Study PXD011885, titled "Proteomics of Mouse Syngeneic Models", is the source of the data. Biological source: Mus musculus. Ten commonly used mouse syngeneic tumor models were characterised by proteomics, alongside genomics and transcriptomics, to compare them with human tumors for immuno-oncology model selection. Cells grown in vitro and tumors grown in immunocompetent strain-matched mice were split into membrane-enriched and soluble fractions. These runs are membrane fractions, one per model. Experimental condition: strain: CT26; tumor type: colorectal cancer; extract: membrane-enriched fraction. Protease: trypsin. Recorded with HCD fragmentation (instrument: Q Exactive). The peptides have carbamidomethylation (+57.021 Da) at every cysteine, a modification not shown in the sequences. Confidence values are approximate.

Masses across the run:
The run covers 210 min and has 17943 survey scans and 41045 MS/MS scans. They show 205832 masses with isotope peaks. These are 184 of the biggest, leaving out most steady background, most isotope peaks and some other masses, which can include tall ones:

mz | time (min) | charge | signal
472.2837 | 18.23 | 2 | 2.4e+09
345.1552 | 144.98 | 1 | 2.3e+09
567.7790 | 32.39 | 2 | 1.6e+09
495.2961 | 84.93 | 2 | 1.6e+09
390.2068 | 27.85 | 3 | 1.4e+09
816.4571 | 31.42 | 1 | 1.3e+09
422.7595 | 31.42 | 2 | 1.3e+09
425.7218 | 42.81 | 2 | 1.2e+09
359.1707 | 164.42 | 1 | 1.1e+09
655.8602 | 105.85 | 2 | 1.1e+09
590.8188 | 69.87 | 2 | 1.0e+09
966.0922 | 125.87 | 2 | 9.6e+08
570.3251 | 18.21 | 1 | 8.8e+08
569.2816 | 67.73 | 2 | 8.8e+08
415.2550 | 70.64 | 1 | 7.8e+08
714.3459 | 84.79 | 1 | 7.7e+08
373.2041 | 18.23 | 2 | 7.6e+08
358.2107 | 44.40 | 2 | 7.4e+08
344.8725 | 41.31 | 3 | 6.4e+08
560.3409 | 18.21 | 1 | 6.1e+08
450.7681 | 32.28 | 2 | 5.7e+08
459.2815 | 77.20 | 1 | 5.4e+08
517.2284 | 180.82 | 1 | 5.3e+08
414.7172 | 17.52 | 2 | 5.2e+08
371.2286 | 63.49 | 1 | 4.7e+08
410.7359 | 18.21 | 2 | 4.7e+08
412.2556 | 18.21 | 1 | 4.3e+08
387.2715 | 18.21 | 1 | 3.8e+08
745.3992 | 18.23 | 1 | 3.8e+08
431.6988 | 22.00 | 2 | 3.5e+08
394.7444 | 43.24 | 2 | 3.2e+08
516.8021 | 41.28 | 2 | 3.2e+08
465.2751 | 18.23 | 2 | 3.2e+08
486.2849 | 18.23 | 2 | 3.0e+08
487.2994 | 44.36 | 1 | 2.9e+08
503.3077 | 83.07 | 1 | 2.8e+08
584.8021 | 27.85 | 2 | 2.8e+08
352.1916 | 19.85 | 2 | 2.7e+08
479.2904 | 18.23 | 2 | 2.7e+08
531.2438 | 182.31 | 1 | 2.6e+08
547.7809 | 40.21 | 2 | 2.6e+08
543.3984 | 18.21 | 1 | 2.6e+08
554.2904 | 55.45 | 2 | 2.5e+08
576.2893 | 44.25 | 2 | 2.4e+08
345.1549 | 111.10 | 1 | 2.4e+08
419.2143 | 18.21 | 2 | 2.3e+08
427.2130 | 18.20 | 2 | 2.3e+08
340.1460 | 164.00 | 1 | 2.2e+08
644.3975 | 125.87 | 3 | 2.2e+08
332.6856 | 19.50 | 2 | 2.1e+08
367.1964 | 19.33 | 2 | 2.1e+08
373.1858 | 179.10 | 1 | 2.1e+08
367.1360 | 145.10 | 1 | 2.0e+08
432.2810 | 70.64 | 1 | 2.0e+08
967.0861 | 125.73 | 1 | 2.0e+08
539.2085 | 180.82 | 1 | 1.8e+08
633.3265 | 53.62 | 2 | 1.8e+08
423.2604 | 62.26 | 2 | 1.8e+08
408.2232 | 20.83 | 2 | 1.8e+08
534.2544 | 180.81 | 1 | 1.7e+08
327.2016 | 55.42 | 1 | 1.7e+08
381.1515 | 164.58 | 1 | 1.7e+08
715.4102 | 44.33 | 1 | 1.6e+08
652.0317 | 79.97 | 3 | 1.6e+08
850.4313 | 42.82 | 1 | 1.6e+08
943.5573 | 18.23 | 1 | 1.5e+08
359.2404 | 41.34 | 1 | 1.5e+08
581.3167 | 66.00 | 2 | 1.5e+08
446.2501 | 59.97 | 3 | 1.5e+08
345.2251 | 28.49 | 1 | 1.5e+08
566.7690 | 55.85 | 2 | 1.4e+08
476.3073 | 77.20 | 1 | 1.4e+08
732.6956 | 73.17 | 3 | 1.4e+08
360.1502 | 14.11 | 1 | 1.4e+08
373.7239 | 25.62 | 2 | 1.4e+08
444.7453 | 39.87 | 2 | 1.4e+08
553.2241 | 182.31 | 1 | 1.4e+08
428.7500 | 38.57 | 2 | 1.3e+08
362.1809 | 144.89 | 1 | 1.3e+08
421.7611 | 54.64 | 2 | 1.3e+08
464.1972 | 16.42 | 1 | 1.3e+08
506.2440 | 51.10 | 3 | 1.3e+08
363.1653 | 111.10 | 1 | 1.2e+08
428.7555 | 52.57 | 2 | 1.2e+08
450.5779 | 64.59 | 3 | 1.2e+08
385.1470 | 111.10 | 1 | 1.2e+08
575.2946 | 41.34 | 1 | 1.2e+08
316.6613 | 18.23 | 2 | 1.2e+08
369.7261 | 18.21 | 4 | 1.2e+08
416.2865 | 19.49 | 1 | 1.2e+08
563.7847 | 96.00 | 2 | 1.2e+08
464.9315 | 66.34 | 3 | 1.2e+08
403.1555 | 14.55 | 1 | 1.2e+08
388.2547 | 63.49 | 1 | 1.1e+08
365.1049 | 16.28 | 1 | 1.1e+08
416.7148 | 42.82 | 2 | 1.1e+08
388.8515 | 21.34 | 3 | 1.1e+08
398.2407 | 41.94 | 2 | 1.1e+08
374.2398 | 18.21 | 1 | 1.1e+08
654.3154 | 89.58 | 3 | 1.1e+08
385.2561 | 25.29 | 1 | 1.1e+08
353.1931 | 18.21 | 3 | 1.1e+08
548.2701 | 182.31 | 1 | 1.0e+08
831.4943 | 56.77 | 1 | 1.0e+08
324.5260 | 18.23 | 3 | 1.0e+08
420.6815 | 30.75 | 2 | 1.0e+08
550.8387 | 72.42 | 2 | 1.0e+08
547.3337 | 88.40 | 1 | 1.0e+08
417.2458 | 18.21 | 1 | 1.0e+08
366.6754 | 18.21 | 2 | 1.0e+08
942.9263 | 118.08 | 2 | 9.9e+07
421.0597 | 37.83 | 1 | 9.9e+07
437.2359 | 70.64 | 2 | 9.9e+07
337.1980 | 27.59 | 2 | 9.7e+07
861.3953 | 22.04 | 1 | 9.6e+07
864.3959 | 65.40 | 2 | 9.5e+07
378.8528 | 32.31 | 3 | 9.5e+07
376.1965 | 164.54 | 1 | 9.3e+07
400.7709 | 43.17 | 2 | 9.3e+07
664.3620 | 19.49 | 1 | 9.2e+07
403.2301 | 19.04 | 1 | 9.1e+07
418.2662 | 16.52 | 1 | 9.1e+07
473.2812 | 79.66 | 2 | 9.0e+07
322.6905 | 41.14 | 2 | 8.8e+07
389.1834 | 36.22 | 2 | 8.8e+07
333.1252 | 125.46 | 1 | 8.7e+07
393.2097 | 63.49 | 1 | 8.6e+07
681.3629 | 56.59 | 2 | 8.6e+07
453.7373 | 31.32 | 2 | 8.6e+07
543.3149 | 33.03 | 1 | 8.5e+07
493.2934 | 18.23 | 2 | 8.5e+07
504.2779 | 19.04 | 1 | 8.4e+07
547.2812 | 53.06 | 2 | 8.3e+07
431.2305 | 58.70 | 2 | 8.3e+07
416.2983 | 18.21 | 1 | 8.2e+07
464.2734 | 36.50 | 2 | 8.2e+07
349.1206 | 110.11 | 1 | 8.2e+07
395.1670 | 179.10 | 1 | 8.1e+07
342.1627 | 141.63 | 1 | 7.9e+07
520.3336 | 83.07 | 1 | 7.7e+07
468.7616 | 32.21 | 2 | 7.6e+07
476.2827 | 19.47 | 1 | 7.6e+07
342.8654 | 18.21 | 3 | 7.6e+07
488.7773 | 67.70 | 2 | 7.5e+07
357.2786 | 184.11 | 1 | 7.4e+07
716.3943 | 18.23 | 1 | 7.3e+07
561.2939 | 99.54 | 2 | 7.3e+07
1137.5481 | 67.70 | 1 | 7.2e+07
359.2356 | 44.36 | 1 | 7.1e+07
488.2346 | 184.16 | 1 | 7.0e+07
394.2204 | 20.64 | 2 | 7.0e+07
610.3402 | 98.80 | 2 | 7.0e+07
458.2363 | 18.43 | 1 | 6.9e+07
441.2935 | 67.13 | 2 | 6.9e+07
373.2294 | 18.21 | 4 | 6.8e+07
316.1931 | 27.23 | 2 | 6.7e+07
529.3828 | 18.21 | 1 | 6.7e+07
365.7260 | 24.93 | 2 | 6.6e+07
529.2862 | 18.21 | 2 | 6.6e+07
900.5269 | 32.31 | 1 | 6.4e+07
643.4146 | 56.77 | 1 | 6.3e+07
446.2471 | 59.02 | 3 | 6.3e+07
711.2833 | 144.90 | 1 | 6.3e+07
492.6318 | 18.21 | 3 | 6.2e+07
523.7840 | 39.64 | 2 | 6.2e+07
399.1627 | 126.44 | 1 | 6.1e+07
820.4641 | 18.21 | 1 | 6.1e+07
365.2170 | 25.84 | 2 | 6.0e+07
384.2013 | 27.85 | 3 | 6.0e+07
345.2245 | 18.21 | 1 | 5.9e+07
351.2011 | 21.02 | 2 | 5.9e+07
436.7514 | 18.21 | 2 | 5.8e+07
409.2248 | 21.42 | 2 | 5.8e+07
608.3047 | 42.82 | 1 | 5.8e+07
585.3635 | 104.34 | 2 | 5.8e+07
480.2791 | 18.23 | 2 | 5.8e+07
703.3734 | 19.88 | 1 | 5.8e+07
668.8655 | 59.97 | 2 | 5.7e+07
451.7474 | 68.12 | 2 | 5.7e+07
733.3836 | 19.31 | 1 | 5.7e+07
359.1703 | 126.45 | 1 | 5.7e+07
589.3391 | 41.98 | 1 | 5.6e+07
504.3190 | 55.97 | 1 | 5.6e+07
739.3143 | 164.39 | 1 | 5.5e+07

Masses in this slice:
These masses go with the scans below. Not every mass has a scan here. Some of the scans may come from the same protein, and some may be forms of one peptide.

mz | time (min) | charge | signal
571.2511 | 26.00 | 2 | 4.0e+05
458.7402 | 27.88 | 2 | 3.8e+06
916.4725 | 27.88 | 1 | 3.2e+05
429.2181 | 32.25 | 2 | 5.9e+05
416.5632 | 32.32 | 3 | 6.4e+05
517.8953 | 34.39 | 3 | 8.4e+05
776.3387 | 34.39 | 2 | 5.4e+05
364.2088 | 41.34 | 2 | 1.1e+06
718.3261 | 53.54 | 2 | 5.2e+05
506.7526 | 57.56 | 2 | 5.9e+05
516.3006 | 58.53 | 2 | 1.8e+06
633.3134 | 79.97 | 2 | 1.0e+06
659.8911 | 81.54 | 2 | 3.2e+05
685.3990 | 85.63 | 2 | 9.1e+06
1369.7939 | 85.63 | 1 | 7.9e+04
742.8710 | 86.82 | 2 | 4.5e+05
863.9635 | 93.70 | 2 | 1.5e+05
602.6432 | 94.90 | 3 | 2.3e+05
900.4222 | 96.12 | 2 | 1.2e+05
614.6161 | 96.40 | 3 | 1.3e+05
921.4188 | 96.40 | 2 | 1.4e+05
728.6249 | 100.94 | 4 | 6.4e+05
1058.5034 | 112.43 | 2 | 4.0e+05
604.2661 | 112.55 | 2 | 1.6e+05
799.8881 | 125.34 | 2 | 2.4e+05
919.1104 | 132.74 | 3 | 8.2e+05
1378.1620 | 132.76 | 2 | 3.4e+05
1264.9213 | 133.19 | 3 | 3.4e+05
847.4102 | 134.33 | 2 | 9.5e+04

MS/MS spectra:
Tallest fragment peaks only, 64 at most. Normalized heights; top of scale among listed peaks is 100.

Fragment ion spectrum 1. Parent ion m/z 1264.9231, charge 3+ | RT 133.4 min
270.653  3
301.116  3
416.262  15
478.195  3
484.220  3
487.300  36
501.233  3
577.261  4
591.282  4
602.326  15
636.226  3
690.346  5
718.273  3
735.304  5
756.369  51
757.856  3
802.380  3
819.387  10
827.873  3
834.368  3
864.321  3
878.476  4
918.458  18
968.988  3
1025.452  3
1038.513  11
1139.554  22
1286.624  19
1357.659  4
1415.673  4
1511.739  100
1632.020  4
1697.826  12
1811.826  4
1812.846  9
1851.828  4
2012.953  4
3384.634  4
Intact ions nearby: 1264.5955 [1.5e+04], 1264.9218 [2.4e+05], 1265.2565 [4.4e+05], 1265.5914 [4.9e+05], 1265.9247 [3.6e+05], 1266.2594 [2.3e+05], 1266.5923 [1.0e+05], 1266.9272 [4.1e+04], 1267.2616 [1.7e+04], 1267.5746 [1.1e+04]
Possible peptides:
- IYEGQVEVNGGEYNVESIDGQ[Deamidated]PGAFTCYLDAGLAR (very weak)
- IYEGQVEVNGGEYNVESIDGQPGAFTCYLDAGLAR as its M+1 isotope (very weak)
- IYEGQVEVN[Deamidated]GGEYNVESIDGQPGAFTCYLDAGLAR (very weak)
- IYEGQVEVNGGEYN[Deamidated]VESIDGQPGAFTCYLDAGLAR (very weak)
Protein: Large ribosomal subunit protein uL18 (Rpl5, P47962)
Assignments, assuming the first:
  416.26 y4
  487.30 y5
  602.33 y6
  878.48 y8
  1038.51 y9
  1139.55 y10
  1286.62 y11
  1357.66 y12
  1511.74 y14
  756.37 y14++
  1697.83 y16
  1812.85 y17
  2012.95 y19
  591.28 b5
  690.35 b6
  819.39 b7
  918.46 b8
  478.20 internal YEGQ

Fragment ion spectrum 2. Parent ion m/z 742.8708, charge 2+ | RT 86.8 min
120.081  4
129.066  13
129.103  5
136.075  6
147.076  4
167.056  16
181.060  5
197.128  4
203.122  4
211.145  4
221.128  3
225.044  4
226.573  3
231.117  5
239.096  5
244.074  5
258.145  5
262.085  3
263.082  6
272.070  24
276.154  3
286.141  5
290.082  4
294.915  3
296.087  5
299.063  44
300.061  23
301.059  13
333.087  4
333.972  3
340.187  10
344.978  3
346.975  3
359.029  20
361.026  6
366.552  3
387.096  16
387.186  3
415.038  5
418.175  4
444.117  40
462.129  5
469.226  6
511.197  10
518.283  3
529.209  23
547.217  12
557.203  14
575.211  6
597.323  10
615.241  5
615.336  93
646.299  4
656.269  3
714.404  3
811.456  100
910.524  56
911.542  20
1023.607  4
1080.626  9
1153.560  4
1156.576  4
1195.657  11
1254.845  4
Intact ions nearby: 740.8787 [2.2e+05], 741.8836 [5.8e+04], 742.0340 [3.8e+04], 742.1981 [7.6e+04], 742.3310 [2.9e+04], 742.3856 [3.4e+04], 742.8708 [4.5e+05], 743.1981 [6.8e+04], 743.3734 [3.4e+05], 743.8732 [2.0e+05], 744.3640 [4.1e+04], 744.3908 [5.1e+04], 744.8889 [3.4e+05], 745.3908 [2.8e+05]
Possible peptides:
- ECDGIVPVPLEEK (very strong)
Protein: Small ribosomal subunit protein bS6m (Mrps6, P58064)
Assignments:
  276.15 y2
  518.28 y4
  615.34 y5
  714.40 y6
  811.46 y7
  910.52 y8
  1023.61 y9
  1080.63 y10
  1195.66 y11
  290.08 b2
  462.13 b4
  575.21 b5
  129.10 y1-H2O
  258.15 y2-H2O
  387.19 y3-H2O
  597.32 y5-H2O
  272.07 b2-H2O
  387.10 b3-H2O
  444.12 b4-H2O
  557.20 b5-H2O
  656.27 b6-H2O
  262.09 a2
  547.22 a5
  197.13 internal VP
  211.15 internal PL
  286.14 internal DGI
  333.09 internal CDG
  340.19 internal PLE
  469.23 internal PLEE

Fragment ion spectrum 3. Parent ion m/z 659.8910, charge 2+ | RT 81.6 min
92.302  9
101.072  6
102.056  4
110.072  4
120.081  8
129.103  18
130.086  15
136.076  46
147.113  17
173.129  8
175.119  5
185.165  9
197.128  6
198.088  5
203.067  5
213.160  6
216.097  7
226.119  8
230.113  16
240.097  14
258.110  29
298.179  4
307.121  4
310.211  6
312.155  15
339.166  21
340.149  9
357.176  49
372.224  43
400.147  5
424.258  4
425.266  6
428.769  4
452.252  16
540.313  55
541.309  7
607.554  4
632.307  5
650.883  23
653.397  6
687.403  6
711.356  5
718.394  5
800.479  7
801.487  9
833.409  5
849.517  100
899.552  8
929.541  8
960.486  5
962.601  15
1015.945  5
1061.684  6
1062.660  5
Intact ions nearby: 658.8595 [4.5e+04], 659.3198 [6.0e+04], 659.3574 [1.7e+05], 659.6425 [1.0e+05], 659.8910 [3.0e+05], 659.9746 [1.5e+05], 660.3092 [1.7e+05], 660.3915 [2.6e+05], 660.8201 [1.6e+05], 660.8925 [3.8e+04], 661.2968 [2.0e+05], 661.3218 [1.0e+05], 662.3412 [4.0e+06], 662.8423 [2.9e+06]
Possible peptides:
- QEVLPVLPAPQK (very strong)
Protein: Endoplasmic reticulum mannosyl-oligosaccharide 1,2-alpha-mannosidase (Man1b1, A2AJ15)
Assignments:
  147.11 y1
  372.22 y3
  540.31 y5
  653.40 y6
  849.52 y8
  425.27 y8++
  962.60 y9
  258.11 b2
  357.18 b3
  129.10 y1-H2O
  130.09 y1-NH3
  240.10 b2-H2O
  339.17 b3-H2O
  340.15 b3-NH3
  452.25 b4-H2O
  929.54 b9-H2O
  101.07 a1
  230.11 a2
  650.88 precursor-H2O++
  185.17 internal VL-CO
  197.13 internal PV
  213.16 internal VL
  226.12 internal PQ
  310.21 internal VLP
  102.06 Imm-E

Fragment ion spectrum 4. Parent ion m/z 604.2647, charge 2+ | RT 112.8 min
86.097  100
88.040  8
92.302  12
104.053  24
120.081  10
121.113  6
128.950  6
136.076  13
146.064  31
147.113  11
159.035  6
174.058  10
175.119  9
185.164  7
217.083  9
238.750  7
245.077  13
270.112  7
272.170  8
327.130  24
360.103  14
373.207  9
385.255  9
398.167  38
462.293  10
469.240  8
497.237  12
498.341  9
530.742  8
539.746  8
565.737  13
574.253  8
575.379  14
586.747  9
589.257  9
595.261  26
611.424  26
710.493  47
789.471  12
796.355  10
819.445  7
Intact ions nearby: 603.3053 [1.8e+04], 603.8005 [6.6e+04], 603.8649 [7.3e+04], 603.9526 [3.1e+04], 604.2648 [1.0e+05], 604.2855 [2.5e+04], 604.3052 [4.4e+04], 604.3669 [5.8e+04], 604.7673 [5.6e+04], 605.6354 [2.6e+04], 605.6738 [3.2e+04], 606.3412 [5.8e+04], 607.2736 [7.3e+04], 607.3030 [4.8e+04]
Possible peptides: no confident match

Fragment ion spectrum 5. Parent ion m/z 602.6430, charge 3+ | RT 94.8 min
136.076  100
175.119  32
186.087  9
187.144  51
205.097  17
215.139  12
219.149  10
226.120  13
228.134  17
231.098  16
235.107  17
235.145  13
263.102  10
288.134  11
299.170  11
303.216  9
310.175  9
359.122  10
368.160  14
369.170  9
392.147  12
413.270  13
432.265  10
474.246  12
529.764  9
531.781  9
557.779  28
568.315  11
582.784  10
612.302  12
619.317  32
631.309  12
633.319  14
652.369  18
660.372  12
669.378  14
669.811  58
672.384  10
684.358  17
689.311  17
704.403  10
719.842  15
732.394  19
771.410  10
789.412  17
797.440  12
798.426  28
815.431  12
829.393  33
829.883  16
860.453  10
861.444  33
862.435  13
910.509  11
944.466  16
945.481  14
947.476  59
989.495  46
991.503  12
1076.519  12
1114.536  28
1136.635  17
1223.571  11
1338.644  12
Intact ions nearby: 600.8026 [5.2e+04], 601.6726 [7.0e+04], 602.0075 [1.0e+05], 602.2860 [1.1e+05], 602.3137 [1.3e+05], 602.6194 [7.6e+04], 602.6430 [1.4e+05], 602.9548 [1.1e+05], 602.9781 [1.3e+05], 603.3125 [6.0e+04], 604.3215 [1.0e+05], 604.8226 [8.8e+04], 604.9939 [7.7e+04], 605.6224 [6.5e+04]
Possible peptides:
- INAELQEFQNRCRK (weak)
- FRDLSIEEYTQIYK as its M+1 isotope (very weak)
More than one peptide fits the precursor and some of the fragments.
Protein: Dynein axonemal heavy chain 8 (Dnah8, Q91XQ0), if the peptide is right
Assignments, assuming the first:
  303.22 y2
  310.18 y4++
  861.44 y6
  633.32 y9++
  228.13 b2
  299.17 b3
  945.48 b8
  991.50 y7-NH3

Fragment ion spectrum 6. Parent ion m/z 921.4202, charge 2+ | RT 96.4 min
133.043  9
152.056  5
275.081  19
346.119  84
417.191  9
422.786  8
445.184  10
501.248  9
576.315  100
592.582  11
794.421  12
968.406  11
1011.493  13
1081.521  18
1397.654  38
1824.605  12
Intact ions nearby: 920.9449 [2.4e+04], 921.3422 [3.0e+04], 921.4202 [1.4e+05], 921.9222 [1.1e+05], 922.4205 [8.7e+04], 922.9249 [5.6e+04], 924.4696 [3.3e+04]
Possible peptides:
- CNAVGQMATDFAPGFQK (strong)
Protein: Importin-5 (Ipo5, Q8BKC5)
Assignments:
  576.32 y5
  794.42 y7
  1397.65 y13
  275.08 b2
  346.12 b3
  445.18 b4
  133.04 a1
  417.19 a4

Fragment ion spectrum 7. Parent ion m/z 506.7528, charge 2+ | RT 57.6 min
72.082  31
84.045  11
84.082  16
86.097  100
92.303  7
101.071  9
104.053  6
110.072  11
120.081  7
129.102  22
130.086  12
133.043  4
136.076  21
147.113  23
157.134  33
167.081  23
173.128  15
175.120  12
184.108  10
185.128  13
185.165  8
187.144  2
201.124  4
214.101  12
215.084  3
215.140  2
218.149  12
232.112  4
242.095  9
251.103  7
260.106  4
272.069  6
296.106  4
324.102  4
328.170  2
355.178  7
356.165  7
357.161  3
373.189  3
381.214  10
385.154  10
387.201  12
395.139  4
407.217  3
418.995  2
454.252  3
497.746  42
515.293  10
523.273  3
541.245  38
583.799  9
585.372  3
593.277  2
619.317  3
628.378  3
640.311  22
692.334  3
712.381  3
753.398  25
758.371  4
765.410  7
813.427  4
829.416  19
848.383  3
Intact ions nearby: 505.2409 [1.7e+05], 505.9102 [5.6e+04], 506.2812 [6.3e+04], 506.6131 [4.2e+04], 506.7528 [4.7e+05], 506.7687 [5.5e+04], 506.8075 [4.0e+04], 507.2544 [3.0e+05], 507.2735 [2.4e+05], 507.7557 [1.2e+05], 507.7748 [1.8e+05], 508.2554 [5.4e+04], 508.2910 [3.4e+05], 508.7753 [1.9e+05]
Possible peptides:
- QMLVCYAK (very strong)
Protein: Importin-5 (Ipo5, Q8BKC5)
Assignments:
  147.11 y1
  218.15 y2
  381.21 y3
  541.25 y4
  640.31 y5
  753.40 y6
  260.11 b2
  373.19 b3
  129.10 y1-H2O
  130.09 y1-NH3
  201.12 y2-NH3
  242.10 b2-H2O
  355.18 b3-H2O
  356.17 b3-NH3
  454.25 b4-H2O
  848.38 b7-H2O
  101.07 a1
  232.11 a2
  497.75 precursor-H2O++
  296.11 internal CY-CO
  324.10 internal CY
  395.14 internal CYA
  72.08 Imm-V
  84.05 Imm-Q-NH3
  84.08 Imm-K-NH3
  86.10 Imm-L/I
  104.05 Imm-M
  133.04 Imm-C(cam)
  136.08 Imm-Y

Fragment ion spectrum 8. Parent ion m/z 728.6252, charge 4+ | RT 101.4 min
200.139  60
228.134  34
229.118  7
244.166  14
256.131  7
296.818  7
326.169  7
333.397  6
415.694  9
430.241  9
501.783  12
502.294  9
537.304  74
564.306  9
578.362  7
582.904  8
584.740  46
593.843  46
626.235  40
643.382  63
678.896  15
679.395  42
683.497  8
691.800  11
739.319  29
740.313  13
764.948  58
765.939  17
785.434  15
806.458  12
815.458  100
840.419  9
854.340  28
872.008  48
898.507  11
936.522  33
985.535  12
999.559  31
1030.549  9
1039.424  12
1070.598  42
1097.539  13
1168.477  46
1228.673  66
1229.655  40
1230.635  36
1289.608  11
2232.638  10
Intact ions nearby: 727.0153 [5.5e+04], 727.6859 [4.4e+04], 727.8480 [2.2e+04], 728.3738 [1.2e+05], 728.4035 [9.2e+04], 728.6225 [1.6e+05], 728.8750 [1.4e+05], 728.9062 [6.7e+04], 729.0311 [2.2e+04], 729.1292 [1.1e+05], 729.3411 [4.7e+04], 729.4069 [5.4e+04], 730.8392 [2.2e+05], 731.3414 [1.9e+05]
Possible peptides: unknown

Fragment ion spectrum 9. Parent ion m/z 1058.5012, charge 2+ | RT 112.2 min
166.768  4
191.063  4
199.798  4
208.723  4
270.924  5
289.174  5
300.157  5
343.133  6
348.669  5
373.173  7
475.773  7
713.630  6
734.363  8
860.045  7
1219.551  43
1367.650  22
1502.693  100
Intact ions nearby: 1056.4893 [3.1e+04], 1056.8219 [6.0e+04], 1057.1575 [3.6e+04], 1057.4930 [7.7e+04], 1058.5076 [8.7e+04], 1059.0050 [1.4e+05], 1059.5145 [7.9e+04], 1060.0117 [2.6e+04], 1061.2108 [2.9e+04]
Possible peptides:
- GLSDLQPWPEQMAIACGSR (weak)
Protein: Dolichyl-phosphate beta-glucosyltransferase (Alg5, Q9DB25), if the peptide is right
Assignments:
  734.36 y7
  1219.55 y11
  1502.69 y13
  373.17 b4

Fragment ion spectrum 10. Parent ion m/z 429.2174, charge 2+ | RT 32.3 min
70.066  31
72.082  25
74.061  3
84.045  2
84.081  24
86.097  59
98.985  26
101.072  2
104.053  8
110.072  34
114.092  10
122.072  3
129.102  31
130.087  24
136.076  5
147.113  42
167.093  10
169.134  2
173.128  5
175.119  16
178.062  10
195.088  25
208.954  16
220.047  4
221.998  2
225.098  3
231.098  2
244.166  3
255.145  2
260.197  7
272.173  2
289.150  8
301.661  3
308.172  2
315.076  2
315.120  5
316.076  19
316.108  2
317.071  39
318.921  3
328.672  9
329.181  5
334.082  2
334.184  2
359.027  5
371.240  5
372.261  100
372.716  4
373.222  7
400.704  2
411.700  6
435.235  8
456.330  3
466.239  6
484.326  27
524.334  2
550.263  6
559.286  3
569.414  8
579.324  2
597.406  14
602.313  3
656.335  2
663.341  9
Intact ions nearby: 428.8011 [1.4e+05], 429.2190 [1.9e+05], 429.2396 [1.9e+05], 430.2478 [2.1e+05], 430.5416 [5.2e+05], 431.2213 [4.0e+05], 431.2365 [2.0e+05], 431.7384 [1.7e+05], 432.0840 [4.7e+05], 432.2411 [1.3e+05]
Possible peptides:
- GHLDYPR (very strong)
Protein: Alpha-mannosidase 2 (Man2a1, P27046)
Assignments:
  175.12 y1
  272.17 y2
  435.24 y3
  550.26 y4
  663.34 y5
  400.70 y6++
  195.09 b2
  308.17 b3
  255.15 y2-NH3
  167.09 a2
  70.07 Imm-P
  86.10 Imm-L/I
  110.07 Imm-H
  136.08 Imm-Y

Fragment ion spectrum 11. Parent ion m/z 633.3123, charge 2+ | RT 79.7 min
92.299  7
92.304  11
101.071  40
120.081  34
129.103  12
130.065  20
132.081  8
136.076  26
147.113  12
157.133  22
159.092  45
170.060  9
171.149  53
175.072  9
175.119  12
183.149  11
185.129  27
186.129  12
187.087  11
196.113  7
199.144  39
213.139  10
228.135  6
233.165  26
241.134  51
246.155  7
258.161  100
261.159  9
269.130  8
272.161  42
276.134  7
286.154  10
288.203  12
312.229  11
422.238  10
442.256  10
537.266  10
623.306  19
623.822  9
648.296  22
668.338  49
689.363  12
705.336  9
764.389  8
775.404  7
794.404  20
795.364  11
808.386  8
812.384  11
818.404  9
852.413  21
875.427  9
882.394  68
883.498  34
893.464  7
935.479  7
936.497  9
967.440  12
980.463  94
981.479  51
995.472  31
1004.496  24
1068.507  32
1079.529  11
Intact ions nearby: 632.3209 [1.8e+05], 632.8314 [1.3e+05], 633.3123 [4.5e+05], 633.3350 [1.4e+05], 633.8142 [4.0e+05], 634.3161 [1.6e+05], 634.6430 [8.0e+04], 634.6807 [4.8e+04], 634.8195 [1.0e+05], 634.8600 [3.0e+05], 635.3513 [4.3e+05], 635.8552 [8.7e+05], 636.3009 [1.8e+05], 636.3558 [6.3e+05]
Possible peptides:
- WVSENLDFQK (very strong)
Protein: Endoplasmic reticulum mannosyl-oligosaccharide 1,2-alpha-mannosidase (Man1b1, A2AJ15)
Assignments:
  147.11 y1
  422.24 y3
  537.27 y4
  764.39 y6
  980.46 y8
  1079.53 y9
  286.15 b2
  129.10 y1-H2O
  875.43 y7-H2O
  258.16 a2
  101.07 Imm-Q
  120.08 Imm-F
  159.09 Imm-W

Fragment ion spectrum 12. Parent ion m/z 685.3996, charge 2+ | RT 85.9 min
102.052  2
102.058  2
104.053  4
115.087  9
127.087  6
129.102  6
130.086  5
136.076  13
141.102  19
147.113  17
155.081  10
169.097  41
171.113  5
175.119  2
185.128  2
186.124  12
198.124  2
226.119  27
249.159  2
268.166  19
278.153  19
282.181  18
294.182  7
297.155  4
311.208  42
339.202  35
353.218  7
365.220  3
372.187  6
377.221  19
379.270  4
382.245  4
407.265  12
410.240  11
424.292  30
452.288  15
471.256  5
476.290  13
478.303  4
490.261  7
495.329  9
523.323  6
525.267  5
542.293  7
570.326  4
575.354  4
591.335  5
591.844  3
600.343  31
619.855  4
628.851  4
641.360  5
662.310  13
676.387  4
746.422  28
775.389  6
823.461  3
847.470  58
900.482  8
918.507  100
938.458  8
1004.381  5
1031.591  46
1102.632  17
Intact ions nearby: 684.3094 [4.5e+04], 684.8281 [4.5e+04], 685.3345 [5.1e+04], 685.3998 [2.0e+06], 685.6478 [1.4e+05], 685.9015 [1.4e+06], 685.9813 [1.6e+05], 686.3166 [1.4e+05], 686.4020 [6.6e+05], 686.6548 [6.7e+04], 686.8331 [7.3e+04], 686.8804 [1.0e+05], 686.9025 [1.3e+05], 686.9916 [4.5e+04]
Possible peptides:
- LGPALATGNVVVMK (very strong)
Protein: Aldehyde dehydrogenase, mitochondrial (Aldh2, P47738)
Assignments:
  147.11 y1
  278.15 y2
  377.22 y3
  476.29 y4
  575.35 y5
  746.42 y7
  847.47 y8
  918.51 y9
  1031.59 y10
  1102.63 y11
  600.34 y12++
  628.85 y13++
  171.11 b2
  268.17 b3
  339.20 b4
  452.29 b5
  523.32 b6
  129.10 y1-H2O
  130.09 y1-NH3
  591.34 y12-H2O++
  619.86 y13-H2O++
  311.21 a4
  424.29 a5
  495.33 a6
  676.39 precursor-H2O++
  127.09 internal GP-CO
  141.10 internal PA-CO
  155.08 internal GP
  169.10 internal PA
  185.13 internal AL
  226.12 internal GPA
  282.18 internal PAL
  353.22 internal PALA
  372.19 internal TGNV
  104.05 Imm-M

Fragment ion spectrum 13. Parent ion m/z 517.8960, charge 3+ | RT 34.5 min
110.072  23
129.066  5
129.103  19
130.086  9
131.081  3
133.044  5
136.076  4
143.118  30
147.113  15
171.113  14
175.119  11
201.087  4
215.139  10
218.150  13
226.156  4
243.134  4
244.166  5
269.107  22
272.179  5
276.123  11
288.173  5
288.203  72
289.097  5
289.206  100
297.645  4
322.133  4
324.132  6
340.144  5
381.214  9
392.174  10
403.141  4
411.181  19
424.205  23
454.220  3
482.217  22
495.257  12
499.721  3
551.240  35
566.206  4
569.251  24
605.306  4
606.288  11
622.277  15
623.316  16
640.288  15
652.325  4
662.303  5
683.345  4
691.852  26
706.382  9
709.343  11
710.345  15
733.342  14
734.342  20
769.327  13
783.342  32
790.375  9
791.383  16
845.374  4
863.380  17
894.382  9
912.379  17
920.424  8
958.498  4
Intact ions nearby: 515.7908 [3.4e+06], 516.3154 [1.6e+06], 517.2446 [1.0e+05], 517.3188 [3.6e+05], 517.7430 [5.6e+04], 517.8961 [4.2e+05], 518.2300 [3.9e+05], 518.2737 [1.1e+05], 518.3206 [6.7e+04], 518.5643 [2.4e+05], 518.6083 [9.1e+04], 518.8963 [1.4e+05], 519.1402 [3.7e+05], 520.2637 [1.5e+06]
Possible peptides:
- HMAAASAECQNYAK (very strong)
Protein: Ribosome-binding protein 1 (Rrbp1, Q99PL5)
Assignments:
  147.11 y1
  218.15 y2
  381.21 y3
  495.26 y4
  623.32 y5
  783.34 y6
  392.17 y6++
  912.38 y7
  269.11 b2
  340.14 b3
  411.18 b4
  482.22 b5
  569.25 b6
  640.29 b7
  769.33 b8
  129.10 y1-H2O
  130.09 y1-NH3
  606.29 y5-NH3
  894.38 y7-H2O
  322.13 b3-H2O
  551.24 b6-H2O
  276.12 b6-H2O++
  622.28 b7-H2O
  454.22 a5
  201.09 internal AE
  289.10 internal CQ
  403.14 internal CQN
  566.21 internal CQNY
  110.07 Imm-H
  133.04 Imm-C(cam)
  136.08 Imm-Y

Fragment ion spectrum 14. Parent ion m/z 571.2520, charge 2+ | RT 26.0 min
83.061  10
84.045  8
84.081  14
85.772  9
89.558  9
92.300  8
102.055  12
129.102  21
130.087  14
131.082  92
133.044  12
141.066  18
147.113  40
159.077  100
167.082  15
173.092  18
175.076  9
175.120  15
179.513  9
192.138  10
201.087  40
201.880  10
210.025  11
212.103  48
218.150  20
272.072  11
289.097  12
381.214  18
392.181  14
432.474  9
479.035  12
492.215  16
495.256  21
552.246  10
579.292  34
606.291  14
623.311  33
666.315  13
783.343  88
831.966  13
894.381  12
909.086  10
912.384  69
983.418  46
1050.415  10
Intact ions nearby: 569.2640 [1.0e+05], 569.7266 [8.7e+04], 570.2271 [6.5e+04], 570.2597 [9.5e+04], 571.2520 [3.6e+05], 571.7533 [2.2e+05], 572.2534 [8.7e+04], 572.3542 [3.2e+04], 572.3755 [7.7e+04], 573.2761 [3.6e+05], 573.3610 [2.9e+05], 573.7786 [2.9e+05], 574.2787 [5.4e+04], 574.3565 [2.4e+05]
Compared with scan 13, this peptide measures about 410.18 Da lighter. Shared peaks include scan 13's y1, y2, y3, y4, y5, y6, y6++ and y7. Moved by the same mass: that scan's b6 to 159.08 (b2 here).
Possible peptides:
- ASAECQNYAK (very strong)
Protein: Ribosome-binding protein 1 (Rrbp1, Q99PL5)
Assignments:
  147.11 y1
  218.15 y2
  381.21 y3
  495.26 y4
  623.31 y5
  783.34 y6
  392.18 y6++
  912.38 y7
  983.42 y8
  492.22 y8++
  159.08 b2
  129.10 y1-H2O
  130.09 y1-NH3
  606.29 y5-NH3
  894.38 y7-H2O
  141.07 b2-H2O
  212.10 b3-H2O
  131.08 a2
  173.09 internal AE-CO
  201.09 internal AE
  289.10 internal CQ
  84.05 Imm-E-H2O
  84.08 Imm-K-NH3
  102.06 Imm-E
  133.04 Imm-C(cam)

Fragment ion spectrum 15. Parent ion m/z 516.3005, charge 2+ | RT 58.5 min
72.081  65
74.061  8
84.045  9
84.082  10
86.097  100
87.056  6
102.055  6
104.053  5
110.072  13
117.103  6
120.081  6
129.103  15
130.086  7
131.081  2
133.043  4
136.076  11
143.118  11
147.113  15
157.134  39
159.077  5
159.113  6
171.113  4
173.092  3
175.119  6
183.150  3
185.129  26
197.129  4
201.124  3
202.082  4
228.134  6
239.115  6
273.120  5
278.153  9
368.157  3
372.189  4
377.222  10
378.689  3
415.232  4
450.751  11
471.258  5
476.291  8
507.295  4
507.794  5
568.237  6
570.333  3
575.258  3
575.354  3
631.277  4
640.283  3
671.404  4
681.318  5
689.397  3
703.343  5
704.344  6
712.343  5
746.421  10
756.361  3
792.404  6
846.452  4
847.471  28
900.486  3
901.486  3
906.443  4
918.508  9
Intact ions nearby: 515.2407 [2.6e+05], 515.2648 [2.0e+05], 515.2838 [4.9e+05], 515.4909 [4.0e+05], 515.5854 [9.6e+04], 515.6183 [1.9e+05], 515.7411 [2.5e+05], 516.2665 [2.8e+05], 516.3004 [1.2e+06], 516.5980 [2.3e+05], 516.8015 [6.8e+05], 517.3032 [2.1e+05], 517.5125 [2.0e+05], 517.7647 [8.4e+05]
Compared with scan 12, this peptide measures about 338.20 Da lighter. The peaks in common include that scan's y1, y2, y3, y4, y5, y7, y8 and y9. Moved by the same mass: that scan's b6 to 185.13 (b2 here).
Possible peptides:
- LATGNVVVMK (very strong)
Protein: Aldehyde dehydrogenase, mitochondrial (Aldh2, P47738)
Assignments:
  147.11 y1
  278.15 y2
  377.22 y3
  476.29 y4
  575.35 y5
  689.40 y6
  746.42 y7
  847.47 y8
  918.51 y9
  185.13 b2
  129.10 y1-H2O
  130.09 y1-NH3
  415.23 y8-H2O++
  901.49 y9-NH3
  450.75 y9-H2O++
  157.13 a2
  507.30 precursor-H2O++
  131.08 internal TG-CO
  159.08 internal TG
  173.09 internal AT
  273.12 internal TGN
  372.19 internal TGNV
  72.08 Imm-V
  74.06 Imm-T
  84.08 Imm-K-NH3
  86.10 Imm-L/I
  87.06 Imm-N
  104.05 Imm-M
  507.79 precursor-H2O++ 13C

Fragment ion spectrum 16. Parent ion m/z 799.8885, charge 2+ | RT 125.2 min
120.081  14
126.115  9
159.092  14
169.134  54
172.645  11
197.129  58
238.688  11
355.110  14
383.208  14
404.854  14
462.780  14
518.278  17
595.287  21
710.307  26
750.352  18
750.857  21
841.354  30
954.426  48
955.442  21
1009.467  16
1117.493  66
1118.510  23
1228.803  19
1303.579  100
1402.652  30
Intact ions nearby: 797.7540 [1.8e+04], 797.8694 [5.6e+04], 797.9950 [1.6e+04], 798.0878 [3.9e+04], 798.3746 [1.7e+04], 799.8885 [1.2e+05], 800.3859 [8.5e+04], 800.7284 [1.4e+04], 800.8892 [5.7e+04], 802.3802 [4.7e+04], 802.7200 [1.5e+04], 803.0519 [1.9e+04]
Possible peptides:
- VPVWYIMDEFGSR (very strong)
Protein: Tubulin--tyrosine ligase-like protein 12 (Ttll12, Q3UDE2)
Assignments:
  595.29 y5
  710.31 y6
  841.35 y7
  954.43 y8
  1117.49 y9
  1303.58 y10
  1402.65 y11
  750.35 y12++
  197.13 b2
  169.13 a2
  383.21 internal PVW
  120.08 Imm-F
  159.09 Imm-W
  750.86 y12++ 13C

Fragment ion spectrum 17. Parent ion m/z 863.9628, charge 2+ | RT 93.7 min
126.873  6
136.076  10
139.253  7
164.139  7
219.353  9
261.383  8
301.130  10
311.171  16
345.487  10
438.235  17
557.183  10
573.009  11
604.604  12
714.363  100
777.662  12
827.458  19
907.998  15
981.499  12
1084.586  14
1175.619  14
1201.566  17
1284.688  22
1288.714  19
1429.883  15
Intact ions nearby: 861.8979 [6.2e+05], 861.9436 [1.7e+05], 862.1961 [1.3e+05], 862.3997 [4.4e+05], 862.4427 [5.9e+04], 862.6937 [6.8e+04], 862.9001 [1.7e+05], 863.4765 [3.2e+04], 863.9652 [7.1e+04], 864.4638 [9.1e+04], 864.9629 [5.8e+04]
Possible peptides:
- LTEVAESAVIPQWQR (strong)
Protein: Alanine--tRNA ligase, mitochondrial (Aars2, Q14CH7)
Assignments:
  714.36 y5
  827.46 y6
  1084.59 y9
  1284.69 y11

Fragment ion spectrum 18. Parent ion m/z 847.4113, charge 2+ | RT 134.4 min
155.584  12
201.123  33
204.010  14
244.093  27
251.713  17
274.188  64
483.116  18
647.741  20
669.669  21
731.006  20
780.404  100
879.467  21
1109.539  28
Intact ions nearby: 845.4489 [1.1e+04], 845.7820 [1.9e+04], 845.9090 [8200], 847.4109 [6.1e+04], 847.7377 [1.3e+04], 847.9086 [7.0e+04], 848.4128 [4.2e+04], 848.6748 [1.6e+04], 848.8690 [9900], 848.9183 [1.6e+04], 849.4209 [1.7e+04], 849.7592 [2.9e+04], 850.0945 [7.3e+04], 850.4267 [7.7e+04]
Possible peptides:
- DLNELDDVPFFDVR (strong)
Protein: F-box/WD repeat-containing protein 8 (Fbxw8, Q8BIA4)
Assignments:
  274.19 y2
  780.40 y6
  879.47 y7
  1109.54 y9
  201.12 a2
  244.09 internal NE

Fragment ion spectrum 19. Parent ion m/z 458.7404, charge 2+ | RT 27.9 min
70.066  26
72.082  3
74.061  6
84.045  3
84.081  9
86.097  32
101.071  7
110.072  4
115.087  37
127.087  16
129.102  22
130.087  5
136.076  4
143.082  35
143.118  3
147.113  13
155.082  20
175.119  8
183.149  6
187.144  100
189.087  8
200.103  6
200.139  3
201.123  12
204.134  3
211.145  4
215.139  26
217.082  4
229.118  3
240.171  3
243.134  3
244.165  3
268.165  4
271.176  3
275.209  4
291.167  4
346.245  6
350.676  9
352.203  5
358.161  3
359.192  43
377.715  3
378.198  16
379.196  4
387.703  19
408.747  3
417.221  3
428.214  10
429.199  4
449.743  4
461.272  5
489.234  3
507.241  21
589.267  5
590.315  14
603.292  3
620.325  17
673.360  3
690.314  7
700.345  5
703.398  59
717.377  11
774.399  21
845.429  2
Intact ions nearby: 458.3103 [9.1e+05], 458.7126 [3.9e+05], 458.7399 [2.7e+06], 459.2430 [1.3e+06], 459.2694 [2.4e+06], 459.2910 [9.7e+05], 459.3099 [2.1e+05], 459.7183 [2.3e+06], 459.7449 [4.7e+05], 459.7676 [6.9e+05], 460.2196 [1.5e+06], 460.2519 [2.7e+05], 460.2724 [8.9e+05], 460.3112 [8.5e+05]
Possible peptides:
- AAGPLESSGK (very strong)
Protein: Ribosome-binding protein 1 (Rrbp1, Q99PL5)
Assignments:
  147.11 y1
  204.13 y2
  291.17 y3
  378.20 y4
  507.24 y5
  620.33 y6
  717.38 y7
  359.19 y7++
  774.40 y8
  387.70 y8++
  845.43 y9
  143.08 b2
  200.10 b3
  129.10 y1-H2O
  130.09 y1-NH3
  489.23 y5-H2O
  700.35 y7-NH3
  350.68 y7-NH3++
  115.09 a2
  127.09 internal GP-CO
  155.08 internal GP
  183.15 internal PL-CO
  189.09 internal ES-CO
  211.15 internal PL
  217.08 internal ES
  243.13 internal LE
  268.17 internal GPL
  70.07 Imm-P
  84.05 Imm-E-H2O
  84.08 Imm-K-NH3
  86.10 Imm-L/I
Apparently also in the isolation window: TIIEDAKK (2+), giving b2 215.14, y2 275.21, y3 346.25, y4 461.27, y5 590.32, y6 703.40

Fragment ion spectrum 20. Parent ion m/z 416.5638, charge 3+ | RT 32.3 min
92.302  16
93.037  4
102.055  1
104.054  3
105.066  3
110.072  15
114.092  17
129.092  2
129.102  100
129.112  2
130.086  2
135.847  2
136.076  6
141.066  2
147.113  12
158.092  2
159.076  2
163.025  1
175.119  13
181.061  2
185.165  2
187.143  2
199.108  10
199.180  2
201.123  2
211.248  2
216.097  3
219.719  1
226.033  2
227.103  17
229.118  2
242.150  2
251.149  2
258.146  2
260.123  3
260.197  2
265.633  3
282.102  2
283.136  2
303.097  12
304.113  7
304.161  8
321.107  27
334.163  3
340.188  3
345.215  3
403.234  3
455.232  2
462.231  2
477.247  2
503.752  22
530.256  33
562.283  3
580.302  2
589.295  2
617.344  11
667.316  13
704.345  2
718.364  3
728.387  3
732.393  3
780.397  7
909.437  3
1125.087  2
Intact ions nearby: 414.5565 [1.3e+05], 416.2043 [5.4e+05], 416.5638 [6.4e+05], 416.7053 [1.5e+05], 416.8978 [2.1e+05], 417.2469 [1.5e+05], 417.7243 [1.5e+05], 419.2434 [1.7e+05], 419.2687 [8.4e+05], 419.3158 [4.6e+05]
Possible peptides:
- IKPEIHPEER (very strong)
Protein: Cold shock domain-containing protein E1 (Csde1, Q91W50)
Assignments:
  175.12 y1
  304.16 y2
  530.26 y4
  265.63 y4++
  667.32 y5
  334.16 y5++
  780.40 y6
  909.44 y7
  455.23 y7++
  503.75 y8++
  158.09 y1-NH3
  340.19 internal PEI
  477.25 internal PEIH
  102.06 Imm-E
  110.07 Imm-H
  129.11 Imm-R

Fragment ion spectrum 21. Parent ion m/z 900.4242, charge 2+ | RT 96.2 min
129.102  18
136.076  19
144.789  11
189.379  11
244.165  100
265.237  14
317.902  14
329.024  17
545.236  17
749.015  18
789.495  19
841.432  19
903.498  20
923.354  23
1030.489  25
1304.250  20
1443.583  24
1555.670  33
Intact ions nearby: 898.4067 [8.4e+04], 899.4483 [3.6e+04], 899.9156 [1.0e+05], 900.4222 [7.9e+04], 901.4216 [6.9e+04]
Possible peptides:
- SRVNEFGESYEEQPK as its M+1 isotope (weak)
Protein: Lipid scramblase CLPTM1L (Clptm1l, Q8BXA5), if the peptide is right
Assignments:
  244.17 y2
  1555.67 b13
  129.10 y1-H2O
  136.08 Imm-Y

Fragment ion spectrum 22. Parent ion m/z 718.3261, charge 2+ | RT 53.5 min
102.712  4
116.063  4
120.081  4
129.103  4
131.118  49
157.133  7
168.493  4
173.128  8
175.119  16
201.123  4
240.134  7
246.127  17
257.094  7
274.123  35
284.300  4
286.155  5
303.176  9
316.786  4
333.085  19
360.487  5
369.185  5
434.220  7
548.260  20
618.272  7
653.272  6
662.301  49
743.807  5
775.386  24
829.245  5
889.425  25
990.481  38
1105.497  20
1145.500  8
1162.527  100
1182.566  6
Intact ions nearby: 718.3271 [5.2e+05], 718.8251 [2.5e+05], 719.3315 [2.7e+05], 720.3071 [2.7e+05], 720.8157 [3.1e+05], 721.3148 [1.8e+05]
Possible peptides:
- LCGDTNLNNMQR (very strong)
Protein: Importin-5 (Ipo5, Q8BKC5)
Assignments:
  175.12 y1
  303.18 y2
  434.22 y3
  548.26 y4
  662.30 y5
  775.39 y6
  889.43 y7
  990.48 y8
  1105.50 y9
  1162.53 y10
  274.12 b2
  286.16 y2-NH3
  1145.50 y10-NH3
  653.27 y11-NH3++
  246.13 a2
  333.09 internal CGD

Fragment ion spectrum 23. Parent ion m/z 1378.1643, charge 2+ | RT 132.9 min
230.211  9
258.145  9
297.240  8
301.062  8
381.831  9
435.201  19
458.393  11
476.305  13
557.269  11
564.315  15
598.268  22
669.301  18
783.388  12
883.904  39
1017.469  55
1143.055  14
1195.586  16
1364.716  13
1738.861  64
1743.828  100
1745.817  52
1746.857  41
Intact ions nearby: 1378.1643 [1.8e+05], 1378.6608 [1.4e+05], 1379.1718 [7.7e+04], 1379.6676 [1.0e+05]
Possible peptides:
- PVMSGPGLYDPTTIMNADILAYCQK (strong)
Protein: Protein cornichon homolog 1 (Cnih1, O35372)
Assignments:
  435.20 y3
  598.27 y4
  669.30 y5
  1195.59 y10
  1738.86 y15
  1017.47 b10
  1745.82 b17
  258.15 y2-NH3

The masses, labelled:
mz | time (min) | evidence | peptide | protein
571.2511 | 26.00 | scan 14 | ASAECQNYAK | Rrbp1
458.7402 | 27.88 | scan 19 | AAGPLESSGK | Rrbp1
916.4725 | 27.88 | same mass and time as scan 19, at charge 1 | AAGPLESSGK | Rrbp1
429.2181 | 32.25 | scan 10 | GHLDYPR | Man2a1
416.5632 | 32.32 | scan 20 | IKPEIHPEER | Csde1
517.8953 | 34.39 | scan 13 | HMAAASAECQNYAK | Rrbp1
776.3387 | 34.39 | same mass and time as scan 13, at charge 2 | HMAAASAECQNYAK | Rrbp1
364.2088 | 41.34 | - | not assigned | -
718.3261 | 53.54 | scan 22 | LCGDTNLNNMQR | Ipo5
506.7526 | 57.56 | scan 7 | QMLVCYAK | Ipo5
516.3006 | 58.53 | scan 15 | LATGNVVVMK | Aldh2
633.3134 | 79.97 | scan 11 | WVSENLDFQK | Man1b1
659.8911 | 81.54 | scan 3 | QEVLPVLPAPQK | Man1b1
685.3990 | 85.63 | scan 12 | LGPALATGNVVVMK | Aldh2
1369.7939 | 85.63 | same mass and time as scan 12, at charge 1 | LGPALATGNVVVMK | Aldh2
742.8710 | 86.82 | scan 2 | ECDGIVPVPLEEK | Mrps6
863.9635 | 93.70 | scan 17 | LTEVAESAVIPQWQR | Aars2
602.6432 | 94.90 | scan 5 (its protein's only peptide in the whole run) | INAELQEFQNRCRK (only a guess) | Dnah8, if the peptide is right (rests on one peptide)
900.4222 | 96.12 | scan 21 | SRVNEFGESYEEQPK as its M+1 isotope (uncertain) | Clptm1l, if the peptide is right
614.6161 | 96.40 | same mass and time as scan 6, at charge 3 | CNAVGQMATDFAPGFQK | Ipo5
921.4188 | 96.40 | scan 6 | CNAVGQMATDFAPGFQK | Ipo5
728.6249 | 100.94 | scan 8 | not assigned | -
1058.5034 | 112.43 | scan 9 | GLSDLQPWPEQMAIACGSR (uncertain) | Alg5, if the peptide is right
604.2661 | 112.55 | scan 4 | not assigned | -
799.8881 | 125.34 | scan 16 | VPVWYIMDEFGSR | Ttll12
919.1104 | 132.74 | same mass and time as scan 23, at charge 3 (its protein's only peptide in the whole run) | PVMSGPGLYDPTTIMNADILAYCQK | Cnih1 (rests on one peptide)
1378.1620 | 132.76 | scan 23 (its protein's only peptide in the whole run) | PVMSGPGLYDPTTIMNADILAYCQK | Cnih1 (rests on one peptide)
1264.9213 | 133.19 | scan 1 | IYEGQVEVNGGEYNVESIDGQ[Deamidated]PGAFTCYLDAGLAR (modification uncertain) | Rpl5
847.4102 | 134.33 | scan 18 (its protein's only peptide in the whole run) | DLNELDDVPFFDVR | Fbxw8 (rests on one peptide)

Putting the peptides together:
- Scans 3 and 11: 2 peptides of Endoplasmic reticulum mannosyl-oligosaccharide 1,2-alpha-mannosidase (Man1b1, A2AJ15). These scans cover residues 89-100 and 272-281 of its 658 residues.
- Scans 6, 7 and 22: 3 peptides of Importin-5 (Ipo5, Q8BKC5). These scans cover residues 265-276, 420-436 and 683-690 of its 1097 residues.
- Scans 12 and 15: 2 peptides of Aldehyde dehydrogenase, mitochondrial (Aldh2, P47738). These scans cover residues 198-211 of its 519 residues.
- Scans 13, 14 and 19: 3 peptides of Ribosome-binding protein 1 (Rrbp1, Q99PL5). These scans cover residues 1407-1420 and 1529-1538 of its 1605 residues.